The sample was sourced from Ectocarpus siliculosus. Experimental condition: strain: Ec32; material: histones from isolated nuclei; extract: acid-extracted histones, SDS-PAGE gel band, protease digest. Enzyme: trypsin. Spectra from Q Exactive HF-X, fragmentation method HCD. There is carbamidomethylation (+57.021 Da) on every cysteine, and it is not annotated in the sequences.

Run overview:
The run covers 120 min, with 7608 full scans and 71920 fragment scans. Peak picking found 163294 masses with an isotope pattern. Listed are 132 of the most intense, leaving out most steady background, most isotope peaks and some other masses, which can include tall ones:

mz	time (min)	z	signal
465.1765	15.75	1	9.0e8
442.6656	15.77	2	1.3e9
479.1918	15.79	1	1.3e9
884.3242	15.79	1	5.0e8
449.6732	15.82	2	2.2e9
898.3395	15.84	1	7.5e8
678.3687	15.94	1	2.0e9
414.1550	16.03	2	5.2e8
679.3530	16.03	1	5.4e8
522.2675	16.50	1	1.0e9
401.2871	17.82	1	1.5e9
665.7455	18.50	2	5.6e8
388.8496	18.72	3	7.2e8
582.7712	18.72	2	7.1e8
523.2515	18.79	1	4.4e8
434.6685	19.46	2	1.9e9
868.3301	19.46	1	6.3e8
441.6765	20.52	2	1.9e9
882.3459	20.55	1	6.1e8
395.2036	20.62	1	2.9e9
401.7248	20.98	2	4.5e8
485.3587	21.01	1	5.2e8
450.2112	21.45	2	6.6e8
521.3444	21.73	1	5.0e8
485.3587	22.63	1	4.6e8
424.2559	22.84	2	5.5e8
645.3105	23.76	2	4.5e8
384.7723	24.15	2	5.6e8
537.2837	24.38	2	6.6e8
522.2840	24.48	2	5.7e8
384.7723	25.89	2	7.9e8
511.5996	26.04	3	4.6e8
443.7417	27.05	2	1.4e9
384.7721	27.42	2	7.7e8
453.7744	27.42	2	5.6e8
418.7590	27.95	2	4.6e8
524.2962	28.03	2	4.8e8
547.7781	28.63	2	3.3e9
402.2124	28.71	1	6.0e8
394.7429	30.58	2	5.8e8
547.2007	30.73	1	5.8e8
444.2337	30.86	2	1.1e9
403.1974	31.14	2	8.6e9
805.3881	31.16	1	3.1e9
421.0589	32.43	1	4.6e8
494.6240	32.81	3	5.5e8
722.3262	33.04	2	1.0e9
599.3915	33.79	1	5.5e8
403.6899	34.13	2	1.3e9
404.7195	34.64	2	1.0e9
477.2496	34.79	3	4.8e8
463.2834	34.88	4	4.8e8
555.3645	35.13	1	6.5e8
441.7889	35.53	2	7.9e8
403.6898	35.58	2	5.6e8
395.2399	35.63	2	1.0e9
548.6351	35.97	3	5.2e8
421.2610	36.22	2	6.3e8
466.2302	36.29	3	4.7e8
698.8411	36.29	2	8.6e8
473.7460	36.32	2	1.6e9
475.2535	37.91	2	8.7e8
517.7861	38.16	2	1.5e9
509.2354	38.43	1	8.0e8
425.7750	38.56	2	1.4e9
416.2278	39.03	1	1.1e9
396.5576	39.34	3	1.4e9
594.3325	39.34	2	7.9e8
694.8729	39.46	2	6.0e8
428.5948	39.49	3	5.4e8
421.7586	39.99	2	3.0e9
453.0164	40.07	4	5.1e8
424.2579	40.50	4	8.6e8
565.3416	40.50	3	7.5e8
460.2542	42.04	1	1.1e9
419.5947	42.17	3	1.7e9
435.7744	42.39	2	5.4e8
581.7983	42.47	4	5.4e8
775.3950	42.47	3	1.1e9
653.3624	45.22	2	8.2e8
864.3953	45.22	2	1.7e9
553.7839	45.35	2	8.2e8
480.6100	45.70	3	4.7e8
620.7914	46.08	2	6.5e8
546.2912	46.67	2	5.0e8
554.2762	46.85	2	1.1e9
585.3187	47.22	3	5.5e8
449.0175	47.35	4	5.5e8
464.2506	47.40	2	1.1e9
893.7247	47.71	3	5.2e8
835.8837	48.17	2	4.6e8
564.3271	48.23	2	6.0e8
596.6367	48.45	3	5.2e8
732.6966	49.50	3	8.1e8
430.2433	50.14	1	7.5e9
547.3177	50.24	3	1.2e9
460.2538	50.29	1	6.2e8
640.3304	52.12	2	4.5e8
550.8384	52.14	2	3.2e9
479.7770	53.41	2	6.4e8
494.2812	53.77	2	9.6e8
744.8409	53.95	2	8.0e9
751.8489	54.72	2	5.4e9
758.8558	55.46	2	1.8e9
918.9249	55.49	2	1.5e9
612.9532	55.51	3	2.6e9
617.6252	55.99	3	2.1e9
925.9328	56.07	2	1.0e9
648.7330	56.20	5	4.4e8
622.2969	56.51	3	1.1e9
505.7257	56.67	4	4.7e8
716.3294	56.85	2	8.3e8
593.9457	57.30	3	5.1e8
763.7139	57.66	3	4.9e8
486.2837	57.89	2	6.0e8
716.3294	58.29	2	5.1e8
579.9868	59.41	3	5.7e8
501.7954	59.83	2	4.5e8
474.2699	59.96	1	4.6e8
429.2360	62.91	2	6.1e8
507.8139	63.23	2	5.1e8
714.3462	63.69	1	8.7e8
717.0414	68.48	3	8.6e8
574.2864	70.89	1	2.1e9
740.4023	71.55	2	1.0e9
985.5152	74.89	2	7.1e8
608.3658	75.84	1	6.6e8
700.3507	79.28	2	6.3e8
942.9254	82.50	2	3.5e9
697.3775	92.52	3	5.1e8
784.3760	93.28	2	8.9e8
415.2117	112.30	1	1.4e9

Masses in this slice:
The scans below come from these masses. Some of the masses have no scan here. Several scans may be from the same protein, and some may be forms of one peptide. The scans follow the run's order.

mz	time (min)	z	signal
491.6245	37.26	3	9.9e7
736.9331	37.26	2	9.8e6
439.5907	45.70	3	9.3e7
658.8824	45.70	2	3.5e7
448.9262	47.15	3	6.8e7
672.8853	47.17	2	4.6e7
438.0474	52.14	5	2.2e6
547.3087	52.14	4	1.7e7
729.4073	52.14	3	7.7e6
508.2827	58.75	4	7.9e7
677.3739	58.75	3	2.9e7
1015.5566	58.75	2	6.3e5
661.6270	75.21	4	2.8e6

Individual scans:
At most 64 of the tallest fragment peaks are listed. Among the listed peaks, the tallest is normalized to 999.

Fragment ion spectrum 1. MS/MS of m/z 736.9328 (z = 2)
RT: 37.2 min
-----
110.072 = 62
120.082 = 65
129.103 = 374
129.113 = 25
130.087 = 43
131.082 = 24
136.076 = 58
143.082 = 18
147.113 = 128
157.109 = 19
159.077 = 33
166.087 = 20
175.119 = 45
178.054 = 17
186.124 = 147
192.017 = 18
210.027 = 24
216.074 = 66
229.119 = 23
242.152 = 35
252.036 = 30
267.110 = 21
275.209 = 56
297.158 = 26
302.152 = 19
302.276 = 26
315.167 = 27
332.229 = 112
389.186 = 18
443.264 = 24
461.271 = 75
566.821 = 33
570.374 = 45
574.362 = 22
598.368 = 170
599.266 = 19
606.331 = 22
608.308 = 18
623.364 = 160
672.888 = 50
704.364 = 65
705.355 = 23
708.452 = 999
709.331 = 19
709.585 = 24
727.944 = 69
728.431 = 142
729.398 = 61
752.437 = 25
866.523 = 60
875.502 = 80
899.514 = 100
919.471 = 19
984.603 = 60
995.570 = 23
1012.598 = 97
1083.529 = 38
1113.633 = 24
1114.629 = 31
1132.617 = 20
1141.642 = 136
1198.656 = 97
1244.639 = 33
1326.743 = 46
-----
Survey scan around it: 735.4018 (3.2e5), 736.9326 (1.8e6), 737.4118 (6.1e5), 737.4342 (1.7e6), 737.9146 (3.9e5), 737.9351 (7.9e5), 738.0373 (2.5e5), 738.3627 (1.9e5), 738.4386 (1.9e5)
Suggested sequence: RLQTVPGFIEGKK
Confidence: very strong, 99%
Competing matches: n/a
From: Extrinsic protein in photosystem II (Esi_0099_0089, D8LUC2)
Peak annotations: 129.103 y1-H2O; 598.368 b5; 728.431 p-NH3^2; 1141.642 b10; 147.113 y1; 332.229 y3; 899.514 b8; 1198.656 b11; 1012.598 b9; 875.502 y8; 461.271 y4; 120.082 imm. F; 984.603 a9; 275.209 y2; 1326.743 b12; 570.374 a5; 130.087 y1-NH3; 315.167 int EGK; 297.158 int EGK-H2O; 752.437 b7; 129.113 a1; 443.264 y4-H2O; 995.570 b9-NH3; 574.362 y5; 302.152 int PGF

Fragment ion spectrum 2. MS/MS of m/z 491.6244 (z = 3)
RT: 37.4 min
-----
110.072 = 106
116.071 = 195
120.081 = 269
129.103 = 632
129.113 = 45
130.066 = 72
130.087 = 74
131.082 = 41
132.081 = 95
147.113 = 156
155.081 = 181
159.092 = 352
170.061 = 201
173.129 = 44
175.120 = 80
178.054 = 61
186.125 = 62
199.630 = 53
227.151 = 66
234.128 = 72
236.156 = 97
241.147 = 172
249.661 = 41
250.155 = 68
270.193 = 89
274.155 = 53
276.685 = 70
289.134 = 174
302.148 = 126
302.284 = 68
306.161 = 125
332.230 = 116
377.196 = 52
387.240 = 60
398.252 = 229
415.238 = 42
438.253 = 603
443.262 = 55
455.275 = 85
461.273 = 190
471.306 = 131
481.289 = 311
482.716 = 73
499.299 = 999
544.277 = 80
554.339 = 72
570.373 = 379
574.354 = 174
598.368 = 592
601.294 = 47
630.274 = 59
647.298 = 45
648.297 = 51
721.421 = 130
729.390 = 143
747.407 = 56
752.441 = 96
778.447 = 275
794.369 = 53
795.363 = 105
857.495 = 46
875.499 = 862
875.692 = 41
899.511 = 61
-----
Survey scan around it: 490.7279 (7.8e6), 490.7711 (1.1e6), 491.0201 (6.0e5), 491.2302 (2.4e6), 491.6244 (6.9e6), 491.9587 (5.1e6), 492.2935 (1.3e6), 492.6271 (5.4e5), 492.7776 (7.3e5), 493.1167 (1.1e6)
The same neutral mass as scan 1, at another charge and at about the same time. Recurring here: that scan's b5, b7, b8, y1, y3, y4, y5 and y8.
Suggested sequence: RLQTVPGFIEGKK
Confidence: very strong, 99%
Competing matches: n/a
From: Extrinsic protein in photosystem II (Esi_0099_0089, D8LUC2)
Peak annotations: 499.299 b4; 875.499 y8; 129.103 y1-H2O; 438.253 y8^2; 598.368 b5; 570.373 a5; 481.289 b4-H2O; 778.447 y7; 120.081 imm. F; 398.252 b3; 461.273 y4; 155.081 int PG; 574.354 y5; 241.147 b4-H2O^2; 147.113 y1; 471.306 a4; 721.421 y6; 302.148 int PGF; 332.230 y3; 752.441 b7; 270.193 b2; 544.277 int PGFIE; 130.087 y1-NH3; 250.155 b4^2; 186.125 int GK; 899.511 b8; 443.262 y4-H2O; 199.630 b3^2; 857.495 y8-H2O; 129.113 a1; 415.238 int PGFI

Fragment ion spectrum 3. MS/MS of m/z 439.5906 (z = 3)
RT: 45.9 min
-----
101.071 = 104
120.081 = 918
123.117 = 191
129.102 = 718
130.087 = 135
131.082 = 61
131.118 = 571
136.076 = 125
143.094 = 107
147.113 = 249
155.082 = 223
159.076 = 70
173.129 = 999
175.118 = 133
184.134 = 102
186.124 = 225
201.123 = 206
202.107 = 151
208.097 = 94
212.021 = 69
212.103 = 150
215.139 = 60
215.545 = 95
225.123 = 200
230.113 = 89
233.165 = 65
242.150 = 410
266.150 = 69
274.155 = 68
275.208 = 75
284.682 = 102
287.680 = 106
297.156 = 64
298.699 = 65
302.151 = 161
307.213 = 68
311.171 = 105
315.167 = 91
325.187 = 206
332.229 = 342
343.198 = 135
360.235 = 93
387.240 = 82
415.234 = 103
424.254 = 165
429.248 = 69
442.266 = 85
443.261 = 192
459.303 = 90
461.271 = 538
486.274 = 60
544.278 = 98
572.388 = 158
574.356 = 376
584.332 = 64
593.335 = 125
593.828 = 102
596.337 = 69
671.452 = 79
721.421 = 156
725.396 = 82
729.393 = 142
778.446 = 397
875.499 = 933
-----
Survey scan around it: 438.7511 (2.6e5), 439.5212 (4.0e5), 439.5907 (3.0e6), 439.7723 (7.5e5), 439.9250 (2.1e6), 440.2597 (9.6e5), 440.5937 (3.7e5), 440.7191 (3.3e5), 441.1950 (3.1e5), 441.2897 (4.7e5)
Against scan 1, the neutral mass is about 156.10 Da lighter. The peaks in common include scan 1's y1, y2, y3, y4, y5 and y8. Moved by the same mass: that scan's b5 to 442.266 (b4 here), b7 to 596.337 (b6 here).
Suggested sequence: LQTVPGFIEGKK
Confidence: very strong, 99%
Competing matches: n/a
From: Extrinsic protein in photosystem II (Esi_0099_0089, D8LUC2)
Peak annotations: 173.129 int TV-CO; 875.499 y8; 120.081 imm. F; 129.102 y1-H2O; 461.271 y4; 242.150 b2; 778.446 y7; 574.356 y5; 332.229 y3; 147.113 y1; 186.124 int GK; 155.082 int PG; 201.123 int TV; 325.187 b3-H2O; 225.123 b2-NH3; 443.261 y4-H2O; 424.254 b4-H2O; 302.151 int PGF; 721.421 y6; 212.103 int QT-H2O; 130.087 y1-NH3; 343.198 b3; 593.335 y11-H2O^2; 287.680 y5^2; 101.071 imm. Q; 415.234 int PGFI; 593.828 y11-NH3^2; 544.278 int PGFIE; 315.167 int EGK; 230.113 int QT; 442.266 b4; 725.396 b7-H2O; 275.208 y2; 596.337 b6; 429.248 y8-H2O^2; 297.156 int EGK-H2O
Apparently also in the isolation window: KKVWVSAGDIVLVGKR, 4+, precursor 439.52. Ions: 175.118 y1; 360.235 y3; 459.303 y4; 572.388 y5; 671.452 y6

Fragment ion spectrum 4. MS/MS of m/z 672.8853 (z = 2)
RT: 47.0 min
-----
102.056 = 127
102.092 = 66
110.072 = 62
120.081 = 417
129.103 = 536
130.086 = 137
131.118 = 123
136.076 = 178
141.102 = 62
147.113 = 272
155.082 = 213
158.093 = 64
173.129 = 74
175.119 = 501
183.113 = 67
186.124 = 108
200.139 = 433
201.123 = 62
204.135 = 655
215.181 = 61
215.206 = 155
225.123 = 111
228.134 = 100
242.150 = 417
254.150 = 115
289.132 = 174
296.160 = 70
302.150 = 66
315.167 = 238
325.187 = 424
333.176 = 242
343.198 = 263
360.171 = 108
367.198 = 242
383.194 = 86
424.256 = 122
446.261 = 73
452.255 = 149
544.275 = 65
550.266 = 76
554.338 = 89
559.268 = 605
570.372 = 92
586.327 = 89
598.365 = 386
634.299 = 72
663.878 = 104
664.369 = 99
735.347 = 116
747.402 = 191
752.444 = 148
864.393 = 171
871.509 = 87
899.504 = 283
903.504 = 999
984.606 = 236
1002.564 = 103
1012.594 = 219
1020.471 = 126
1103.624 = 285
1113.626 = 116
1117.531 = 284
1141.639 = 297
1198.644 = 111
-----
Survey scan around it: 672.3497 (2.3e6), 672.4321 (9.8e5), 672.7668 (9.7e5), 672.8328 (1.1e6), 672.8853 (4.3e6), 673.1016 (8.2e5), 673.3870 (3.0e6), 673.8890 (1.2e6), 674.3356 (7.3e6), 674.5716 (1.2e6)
Against scan 1, the neutral mass is about 128.10 Da lighter. Recurring here: scan 1's b5, b7, b8, b9, b10 and y1. Shifted by that mass: that scan's y3 to 204.135 (y2 here), y4 to 333.176 (y3 here), y5 to 446.261 (y4 here), y8 to 747.402 (y7 here).
Suggested sequence: RLQTVPGFIEGK
Confidence: very strong, 99%
Competing matches: n/a
From: Extrinsic protein in photosystem II (Esi_0099_0089, D8LUC2)
Peak annotations: 204.135 y2; 129.103 y1-H2O; 325.187 int LQT-H2O; 120.081 imm. F; 598.365 b5; 1141.639 b10; 899.504 b8; 147.113 y1; 343.198 int LQT; 333.176 y3; 315.167 y3-H2O; 1012.594 b9; 747.402 y7; 752.444 b7; 130.086 y1-NH3; 102.056 imm. E; 254.150 int VPG; 186.124 y2-H2O; 663.878 p-H2O^2; 664.369 p-NH3^2; 570.372 a5; 586.327 y11-NH3^2; 871.509 a8; 446.261 y4; 302.150 int PGF; 544.275 int PGFIE

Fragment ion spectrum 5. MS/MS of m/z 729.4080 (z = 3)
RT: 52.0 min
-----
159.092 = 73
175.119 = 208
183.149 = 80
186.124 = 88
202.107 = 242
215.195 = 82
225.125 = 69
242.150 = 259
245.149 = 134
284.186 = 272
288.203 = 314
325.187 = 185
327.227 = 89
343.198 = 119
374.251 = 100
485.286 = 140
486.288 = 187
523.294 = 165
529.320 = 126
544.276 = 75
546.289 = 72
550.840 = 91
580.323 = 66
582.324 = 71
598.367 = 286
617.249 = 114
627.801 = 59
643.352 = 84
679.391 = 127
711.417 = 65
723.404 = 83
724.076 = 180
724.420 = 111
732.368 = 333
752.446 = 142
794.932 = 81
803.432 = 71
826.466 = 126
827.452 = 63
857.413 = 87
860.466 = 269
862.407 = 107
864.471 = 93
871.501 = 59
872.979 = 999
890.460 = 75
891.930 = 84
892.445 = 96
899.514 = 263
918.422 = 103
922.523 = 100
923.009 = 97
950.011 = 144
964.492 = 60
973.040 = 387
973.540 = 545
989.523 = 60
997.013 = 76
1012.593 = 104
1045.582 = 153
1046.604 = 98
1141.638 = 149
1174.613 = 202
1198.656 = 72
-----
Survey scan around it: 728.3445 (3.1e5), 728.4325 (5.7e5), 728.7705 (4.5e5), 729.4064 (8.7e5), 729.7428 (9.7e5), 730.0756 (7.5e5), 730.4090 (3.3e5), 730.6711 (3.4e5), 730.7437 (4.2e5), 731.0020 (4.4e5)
Against scan 2, this peptide measures about 713.35 Da heavier. The peaks in common include that scan's b5, b7 and b8. Shifted by that mass, divided by the ion's charge: that scan's y1 to 860.466 (y6 here), y3 to 1045.582 (y8 here), y4 to 1174.613 (y9 here), y8^2 to 794.932 (y13^2 here).
Suggested sequence: RLQTVPGFIEGKKWEEIR
Confidence: very strong, 99%
Competing matches: n/a
From: Extrinsic protein in photosystem II (Esi_0099_0089, D8LUC2)
Peak annotations: 732.368 y5; 288.203 y2; 598.367 b5; 860.466 y6; 899.514 b8; 175.119 y1; 1174.613 y9; 325.187 int LQT-H2O; 523.294 y8^2; 1045.582 y8; 1141.638 b10; 950.011 b16^2; 752.446 b7; 343.198 int LQT; 1012.593 b9; 723.404 p-H2O^3; 794.932 y13^2; 544.276 int PGFIE; 159.092 imm. W; 1198.656 b11; 546.289 y4

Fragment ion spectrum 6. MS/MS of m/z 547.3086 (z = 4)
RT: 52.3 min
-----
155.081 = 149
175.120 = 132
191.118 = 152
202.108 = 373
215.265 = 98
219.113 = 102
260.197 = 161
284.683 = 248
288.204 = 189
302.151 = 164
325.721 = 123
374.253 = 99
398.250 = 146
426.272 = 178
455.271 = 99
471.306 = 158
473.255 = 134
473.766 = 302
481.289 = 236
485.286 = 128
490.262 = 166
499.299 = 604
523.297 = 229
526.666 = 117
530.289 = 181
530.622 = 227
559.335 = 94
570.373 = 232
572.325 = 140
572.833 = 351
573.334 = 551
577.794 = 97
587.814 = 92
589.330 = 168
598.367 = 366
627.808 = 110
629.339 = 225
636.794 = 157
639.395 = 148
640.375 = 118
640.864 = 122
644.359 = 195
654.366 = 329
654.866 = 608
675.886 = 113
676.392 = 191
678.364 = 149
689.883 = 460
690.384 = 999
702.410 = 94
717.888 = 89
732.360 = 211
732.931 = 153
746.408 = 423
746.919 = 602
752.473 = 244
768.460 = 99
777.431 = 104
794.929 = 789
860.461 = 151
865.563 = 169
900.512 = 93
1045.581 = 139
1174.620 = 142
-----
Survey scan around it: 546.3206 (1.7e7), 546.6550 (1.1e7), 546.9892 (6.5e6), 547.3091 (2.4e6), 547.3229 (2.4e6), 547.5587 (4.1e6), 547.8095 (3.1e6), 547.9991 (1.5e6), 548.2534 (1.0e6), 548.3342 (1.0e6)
Same neutral mass as scan 5, at another charge and at about the same time. Shared peaks include scan 5's y1, y2, y5, y6, y8, y8^2, y9 and y13^2.
Suggested sequence: RLQTVPGFIEGKKWEEIR
Confidence: very strong, 99%
Competing matches: n/a
From: Extrinsic protein in photosystem II (Esi_0099_0089, D8LUC2)
Peak annotations: 794.929 y13^2; 654.866 b12-H2O^2; 499.299 b4; 746.408 y12^2; 598.367 b5; 481.289 b4-H2O; 570.373 a5; 523.297 y8^2; 530.622 y13^3 13C; 732.360 y5; 644.359 y10^2; 288.204 y2; 530.289 y13^3; 302.151 int PGF; 471.306 a4; 191.118 b3-NH3^2; 860.461 y6; 398.250 b3; 1174.620 y9; 1045.581 y8; 175.120 y1; 587.814 y9^2; 717.888 y11^2
Apparently also in the isolation window: VRQIAALLVLDKM(ox)R, 3+, precursor 548.00. Ions: 639.395 b6; 678.364 y5; 752.473 b7; 777.431 y6; 865.563 b8

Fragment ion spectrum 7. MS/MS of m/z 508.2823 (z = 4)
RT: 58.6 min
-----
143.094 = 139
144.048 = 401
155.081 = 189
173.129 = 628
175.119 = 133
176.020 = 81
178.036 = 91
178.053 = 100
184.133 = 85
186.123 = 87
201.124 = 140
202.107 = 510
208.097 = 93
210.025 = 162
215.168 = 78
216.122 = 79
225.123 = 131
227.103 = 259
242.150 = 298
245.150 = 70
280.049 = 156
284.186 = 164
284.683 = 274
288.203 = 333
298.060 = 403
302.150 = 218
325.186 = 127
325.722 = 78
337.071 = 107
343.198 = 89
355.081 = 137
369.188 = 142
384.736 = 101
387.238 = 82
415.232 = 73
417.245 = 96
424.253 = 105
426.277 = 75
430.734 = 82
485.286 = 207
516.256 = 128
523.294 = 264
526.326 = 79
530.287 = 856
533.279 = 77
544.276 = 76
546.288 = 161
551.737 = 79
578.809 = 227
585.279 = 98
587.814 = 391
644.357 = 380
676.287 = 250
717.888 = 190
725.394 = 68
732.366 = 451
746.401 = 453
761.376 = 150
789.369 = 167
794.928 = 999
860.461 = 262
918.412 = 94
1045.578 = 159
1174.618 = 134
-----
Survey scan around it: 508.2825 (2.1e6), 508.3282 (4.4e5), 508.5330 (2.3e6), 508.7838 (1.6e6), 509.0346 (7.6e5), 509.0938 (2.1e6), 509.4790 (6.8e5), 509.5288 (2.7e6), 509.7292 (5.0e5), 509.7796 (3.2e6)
Relative to scan 5, the neutral mass is about 156.10 Da lighter. Recurring here: that scan's y2, y4, y5, y6, y8, y8^2, y9 and y13^2.
Suggested sequence: LQTVPGFIEGKKWEEIR
Confidence: very strong, 99%
Competing matches: n/a
From: Extrinsic protein in photosystem II (Esi_0099_0089, D8LUC2)
Peak annotations: 794.928 y13^2; 530.287 y13^3; 173.129 int TV-CO; 746.401 y12^2; 732.366 y5; 587.814 y9^2; 644.357 y10^2; 288.203 y2; 242.150 b2; 523.294 y8^2; 860.461 y6; 578.809 y9-H2O^2; 302.150 int PGF; 717.888 y11^2; 155.081 int PG; 546.288 y4; 1045.578 y8; 201.124 int TV; 1174.618 y9; 175.119 y1; 225.123 b2-NH3; 325.186 b3-H2O; 424.253 b4-H2O; 417.245 y3; 343.198 b3; 186.123 int GK; 430.734 y6^2; 544.276 int PGFIE; 415.232 int PGFI; 725.394 b7-H2O

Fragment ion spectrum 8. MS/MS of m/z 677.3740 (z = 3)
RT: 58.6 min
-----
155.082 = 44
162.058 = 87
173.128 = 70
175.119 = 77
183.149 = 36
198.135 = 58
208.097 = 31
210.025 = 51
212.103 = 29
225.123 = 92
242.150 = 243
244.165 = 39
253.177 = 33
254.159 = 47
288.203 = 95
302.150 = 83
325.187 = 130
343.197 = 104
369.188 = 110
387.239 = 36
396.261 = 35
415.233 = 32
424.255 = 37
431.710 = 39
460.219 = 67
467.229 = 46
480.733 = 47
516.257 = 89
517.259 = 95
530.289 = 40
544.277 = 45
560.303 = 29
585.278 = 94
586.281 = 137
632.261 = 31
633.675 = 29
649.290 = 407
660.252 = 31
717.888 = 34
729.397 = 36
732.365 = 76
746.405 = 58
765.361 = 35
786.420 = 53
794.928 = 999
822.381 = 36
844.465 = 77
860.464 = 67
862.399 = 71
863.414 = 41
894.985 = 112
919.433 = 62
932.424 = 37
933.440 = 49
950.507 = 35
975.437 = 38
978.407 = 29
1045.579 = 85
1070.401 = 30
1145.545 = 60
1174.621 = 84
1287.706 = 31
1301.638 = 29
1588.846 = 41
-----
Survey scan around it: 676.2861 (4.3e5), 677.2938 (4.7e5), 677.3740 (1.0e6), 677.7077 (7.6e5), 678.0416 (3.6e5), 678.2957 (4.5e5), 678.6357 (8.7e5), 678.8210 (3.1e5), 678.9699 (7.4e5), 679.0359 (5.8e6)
The same neutral mass as scan 7, at another charge and at about the same time. The peaks in common include that scan's y2, y5, y6, y8, y9, y11^2, y12^2 and y13^2.
Suggested sequence: LQTVPGFIEGKKWEEIR
Confidence: very strong, 99%
Competing matches: n/a
From: Extrinsic protein in photosystem II (Esi_0099_0089, D8LUC2)
Peak annotations: 794.928 y13^2; 242.150 b2; 325.187 b3-H2O; 894.985 y15^2; 343.197 b3; 288.203 y2; 225.123 b2-NH3; 1045.579 y8; 1174.621 y9; 302.150 int PGF; 175.119 y1; 844.465 y14^2; 732.365 y5; 860.464 y6; 746.405 y12^2; 786.420 y13-NH3^2; 544.277 int PGFIE; 155.082 int PG; 1588.846 y13; 424.255 b4-H2O; 950.507 y16-NH3^2; 717.888 y11^2; 415.233 int PGFI; 1287.706 y10

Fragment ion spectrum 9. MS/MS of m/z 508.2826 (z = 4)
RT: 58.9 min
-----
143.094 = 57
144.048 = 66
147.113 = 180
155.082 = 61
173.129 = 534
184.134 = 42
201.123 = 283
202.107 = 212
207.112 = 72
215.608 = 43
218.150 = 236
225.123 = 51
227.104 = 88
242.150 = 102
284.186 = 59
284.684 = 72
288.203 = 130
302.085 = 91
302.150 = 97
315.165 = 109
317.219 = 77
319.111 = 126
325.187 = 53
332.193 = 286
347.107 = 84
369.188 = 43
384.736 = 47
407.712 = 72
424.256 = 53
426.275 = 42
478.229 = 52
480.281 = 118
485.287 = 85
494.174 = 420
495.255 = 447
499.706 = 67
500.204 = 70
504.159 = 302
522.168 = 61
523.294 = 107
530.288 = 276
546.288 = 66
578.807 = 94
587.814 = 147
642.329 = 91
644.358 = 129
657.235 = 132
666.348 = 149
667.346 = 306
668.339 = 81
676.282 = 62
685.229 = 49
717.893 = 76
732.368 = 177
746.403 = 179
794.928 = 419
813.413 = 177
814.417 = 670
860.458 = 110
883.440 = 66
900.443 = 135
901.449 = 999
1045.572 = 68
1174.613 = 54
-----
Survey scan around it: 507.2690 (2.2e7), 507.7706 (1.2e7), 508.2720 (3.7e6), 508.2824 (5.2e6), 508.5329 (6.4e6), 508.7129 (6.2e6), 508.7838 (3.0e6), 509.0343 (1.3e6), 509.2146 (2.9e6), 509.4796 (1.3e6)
The same neutral mass as scan 8, in a different charge state and at about the same time. Shared peaks include scan 8's y2, y5, y6, y8, y9, y11^2, y12^2 and y13^2.
Suggested sequence: LQTVPGFIEGKKWEEIR
Confidence: very strong, 99%
Competing matches: n/a
From: Extrinsic protein in photosystem II (Esi_0099_0089, D8LUC2)
Peak annotations: 794.928 y13^2; 530.288 y13^3; 746.403 y12^2; 732.368 y5; 587.814 y9^2; 288.203 y2; 644.358 y10^2; 860.458 y6; 315.165 int EGK; 523.294 y8^2; 242.150 b2; 302.150 int PGF; 578.807 y9-H2O^2; 717.893 y11^2; 1045.572 y8; 546.288 y4; 1174.613 y9; 325.187 b3-H2O; 424.256 b4-H2O; 225.123 b2-NH3
Apparently also in the isolation window: ISFGEYGLK, 2+, precursor 507.27. Ions: 147.113 y1; 201.123 b2; 317.219 y3; 480.281 y4; 666.348 y6; 813.413 y7; 900.443 y8

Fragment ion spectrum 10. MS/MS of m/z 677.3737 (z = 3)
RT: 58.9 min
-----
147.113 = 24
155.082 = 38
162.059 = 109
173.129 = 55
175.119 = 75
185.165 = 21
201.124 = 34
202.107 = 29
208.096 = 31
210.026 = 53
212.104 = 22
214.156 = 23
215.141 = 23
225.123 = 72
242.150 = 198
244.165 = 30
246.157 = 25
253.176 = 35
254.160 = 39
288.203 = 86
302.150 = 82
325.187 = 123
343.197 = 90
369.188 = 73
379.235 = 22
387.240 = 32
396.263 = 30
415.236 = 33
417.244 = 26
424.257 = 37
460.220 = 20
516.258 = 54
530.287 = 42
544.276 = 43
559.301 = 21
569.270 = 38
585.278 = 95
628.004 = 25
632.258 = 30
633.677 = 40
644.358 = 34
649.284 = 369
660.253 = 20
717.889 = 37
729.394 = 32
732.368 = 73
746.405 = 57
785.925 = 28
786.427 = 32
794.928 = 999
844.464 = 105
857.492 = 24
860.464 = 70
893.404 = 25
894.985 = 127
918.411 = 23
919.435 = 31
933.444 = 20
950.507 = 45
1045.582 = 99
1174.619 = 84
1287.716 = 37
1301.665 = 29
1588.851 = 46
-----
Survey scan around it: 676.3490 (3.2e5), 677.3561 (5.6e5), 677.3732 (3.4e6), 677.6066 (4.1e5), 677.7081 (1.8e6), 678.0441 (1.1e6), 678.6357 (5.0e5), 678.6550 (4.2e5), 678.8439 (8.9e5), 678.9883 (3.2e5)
The same neutral mass as scan 7, in a different charge state and at about the same time. The peaks in common include scan 7's y5, y6, y8, y9, y10^2, y11^2, y12^2 and y13^2.
Suggested sequence: LQTVPGFIEGKKWEEIR
Confidence: very strong, 99%
Competing matches: n/a
From: Extrinsic protein in photosystem II (Esi_0099_0089, D8LUC2)
Peak annotations: 794.928 y13^2; 242.150 b2; 894.985 y15^2; 325.187 b3-H2O; 844.464 y14^2; 1045.582 y8; 343.197 b3; 288.203 y2; 1174.619 y9; 302.150 int PGF; 175.119 y1; 732.368 y5; 225.123 b2-NH3; 860.464 y6; 746.405 y12^2; 173.129 int TV-CO; 1588.851 y13; 950.507 y16-NH3^2; 544.276 int PGFIE; 155.082 int PG; 1287.716 y10; 424.257 b4-H2O; 717.889 y11^2; 644.358 y10^2; 201.124 int TV; 415.236 int PGFI; 786.427 y13-H2O^2 13C; 785.925 y13-H2O^2; 417.244 y3; 214.156 a2

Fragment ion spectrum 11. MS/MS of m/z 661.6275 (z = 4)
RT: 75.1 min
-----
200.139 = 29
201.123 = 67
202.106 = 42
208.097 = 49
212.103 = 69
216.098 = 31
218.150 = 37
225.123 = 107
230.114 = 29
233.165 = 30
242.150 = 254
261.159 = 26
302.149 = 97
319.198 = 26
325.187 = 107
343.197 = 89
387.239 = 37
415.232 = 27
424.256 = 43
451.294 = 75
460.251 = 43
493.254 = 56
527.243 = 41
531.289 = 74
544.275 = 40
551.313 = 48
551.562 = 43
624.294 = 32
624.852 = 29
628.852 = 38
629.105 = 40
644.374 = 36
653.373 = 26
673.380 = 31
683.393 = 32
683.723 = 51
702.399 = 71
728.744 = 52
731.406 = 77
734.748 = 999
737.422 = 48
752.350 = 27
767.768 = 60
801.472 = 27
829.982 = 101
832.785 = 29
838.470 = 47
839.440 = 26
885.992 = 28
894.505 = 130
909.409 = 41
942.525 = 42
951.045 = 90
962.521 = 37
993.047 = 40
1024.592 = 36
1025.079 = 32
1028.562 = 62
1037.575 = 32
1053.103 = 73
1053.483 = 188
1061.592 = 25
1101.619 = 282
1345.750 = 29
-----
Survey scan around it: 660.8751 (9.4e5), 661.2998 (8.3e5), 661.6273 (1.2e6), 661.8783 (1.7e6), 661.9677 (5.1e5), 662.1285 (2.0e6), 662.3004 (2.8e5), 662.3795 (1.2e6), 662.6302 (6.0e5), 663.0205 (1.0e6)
Against scan 9, this peptide measures about 613.38 Da heavier. Recurring here: scan 9's b2. Shifted by that mass, divided by the ion's charge: that scan's y5 to 1345.750 (y11 here), y8^2 to 829.982 (y14^2 here), y9^2 to 894.505 (y15^2 here), y10^2 to 951.045 (y16^2 here), y11^2 to 1024.592 (y17^2 here).
Suggested sequence: LQTVPGFIEGKKWEEIRSLLTAK
Confidence: very strong, 99%
Competing matches: n/a
From: Extrinsic protein in photosystem II (Esi_0099_0089, D8LUC2)
Peak annotations: 734.748 y19^3; 1101.619 y19^2; 242.150 b2; 894.505 y15^2; 225.123 b2-NH3; 325.187 b3-H2O; 829.982 y14^2; 302.149 int PGF; 951.045 y16^2; 343.197 b3; 451.294 y8^2; 1053.103 y18^2; 702.399 y18^3; 212.103 int QT-H2O; 201.123 y2-NH3; 767.768 y20^3; 683.723 y17^3 13C; 737.422 y12^2; 424.256 b4-H2O; 942.525 y16-NH3^2; 544.275 int PGFIE; 218.150 y2; 1024.592 y17^2; 683.393 y17^3; 673.380 y11^2; 233.165 int FI-CO; 200.139 y2-H2O; 1345.750 y11; 230.114 int QT; 885.992 y15-NH3^2; 415.232 int PGFI; 801.472 y13^2; 319.198 y3; 261.159 int FI

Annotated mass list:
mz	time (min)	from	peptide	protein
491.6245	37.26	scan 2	RLQTVPGFIEGKK	Extrinsic protein in photosystem II (D8LUC2)
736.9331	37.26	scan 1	RLQTVPGFIEGKK	Extrinsic protein in photosystem II (D8LUC2)
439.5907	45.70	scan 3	LQTVPGFIEGKK	Extrinsic protein in photosystem II (D8LUC2)
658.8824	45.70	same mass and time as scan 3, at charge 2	LQTVPGFIEGKK	Extrinsic protein in photosystem II (D8LUC2)
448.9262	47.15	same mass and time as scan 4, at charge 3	RLQTVPGFIEGK	Extrinsic protein in photosystem II (D8LUC2)
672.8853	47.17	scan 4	RLQTVPGFIEGK	Extrinsic protein in photosystem II (D8LUC2)
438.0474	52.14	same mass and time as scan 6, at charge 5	RLQTVPGFIEGKKWEEIR	Extrinsic protein in photosystem II (D8LUC2)
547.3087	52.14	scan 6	RLQTVPGFIEGKKWEEIR	Extrinsic protein in photosystem II (D8LUC2)
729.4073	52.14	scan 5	RLQTVPGFIEGKKWEEIR	Extrinsic protein in photosystem II (D8LUC2)
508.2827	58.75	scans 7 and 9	LQTVPGFIEGKKWEEIR	Extrinsic protein in photosystem II (D8LUC2)
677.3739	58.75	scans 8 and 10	LQTVPGFIEGKKWEEIR	Extrinsic protein in photosystem II (D8LUC2)
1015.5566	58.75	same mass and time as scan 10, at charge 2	LQTVPGFIEGKKWEEIR	Extrinsic protein in photosystem II (D8LUC2)
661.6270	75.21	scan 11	LQTVPGFIEGKKWEEIRSLLTAK	Extrinsic protein in photosystem II (D8LUC2)

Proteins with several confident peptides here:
- Scans 1, 2, 3, 4, 5, 6, 7, 8, 9, 10 and 11: 6 peptides of Extrinsic protein in photosystem II (Esi_0099_0089, D8LUC2). These scans cover residues 128-151 of its 213 residues.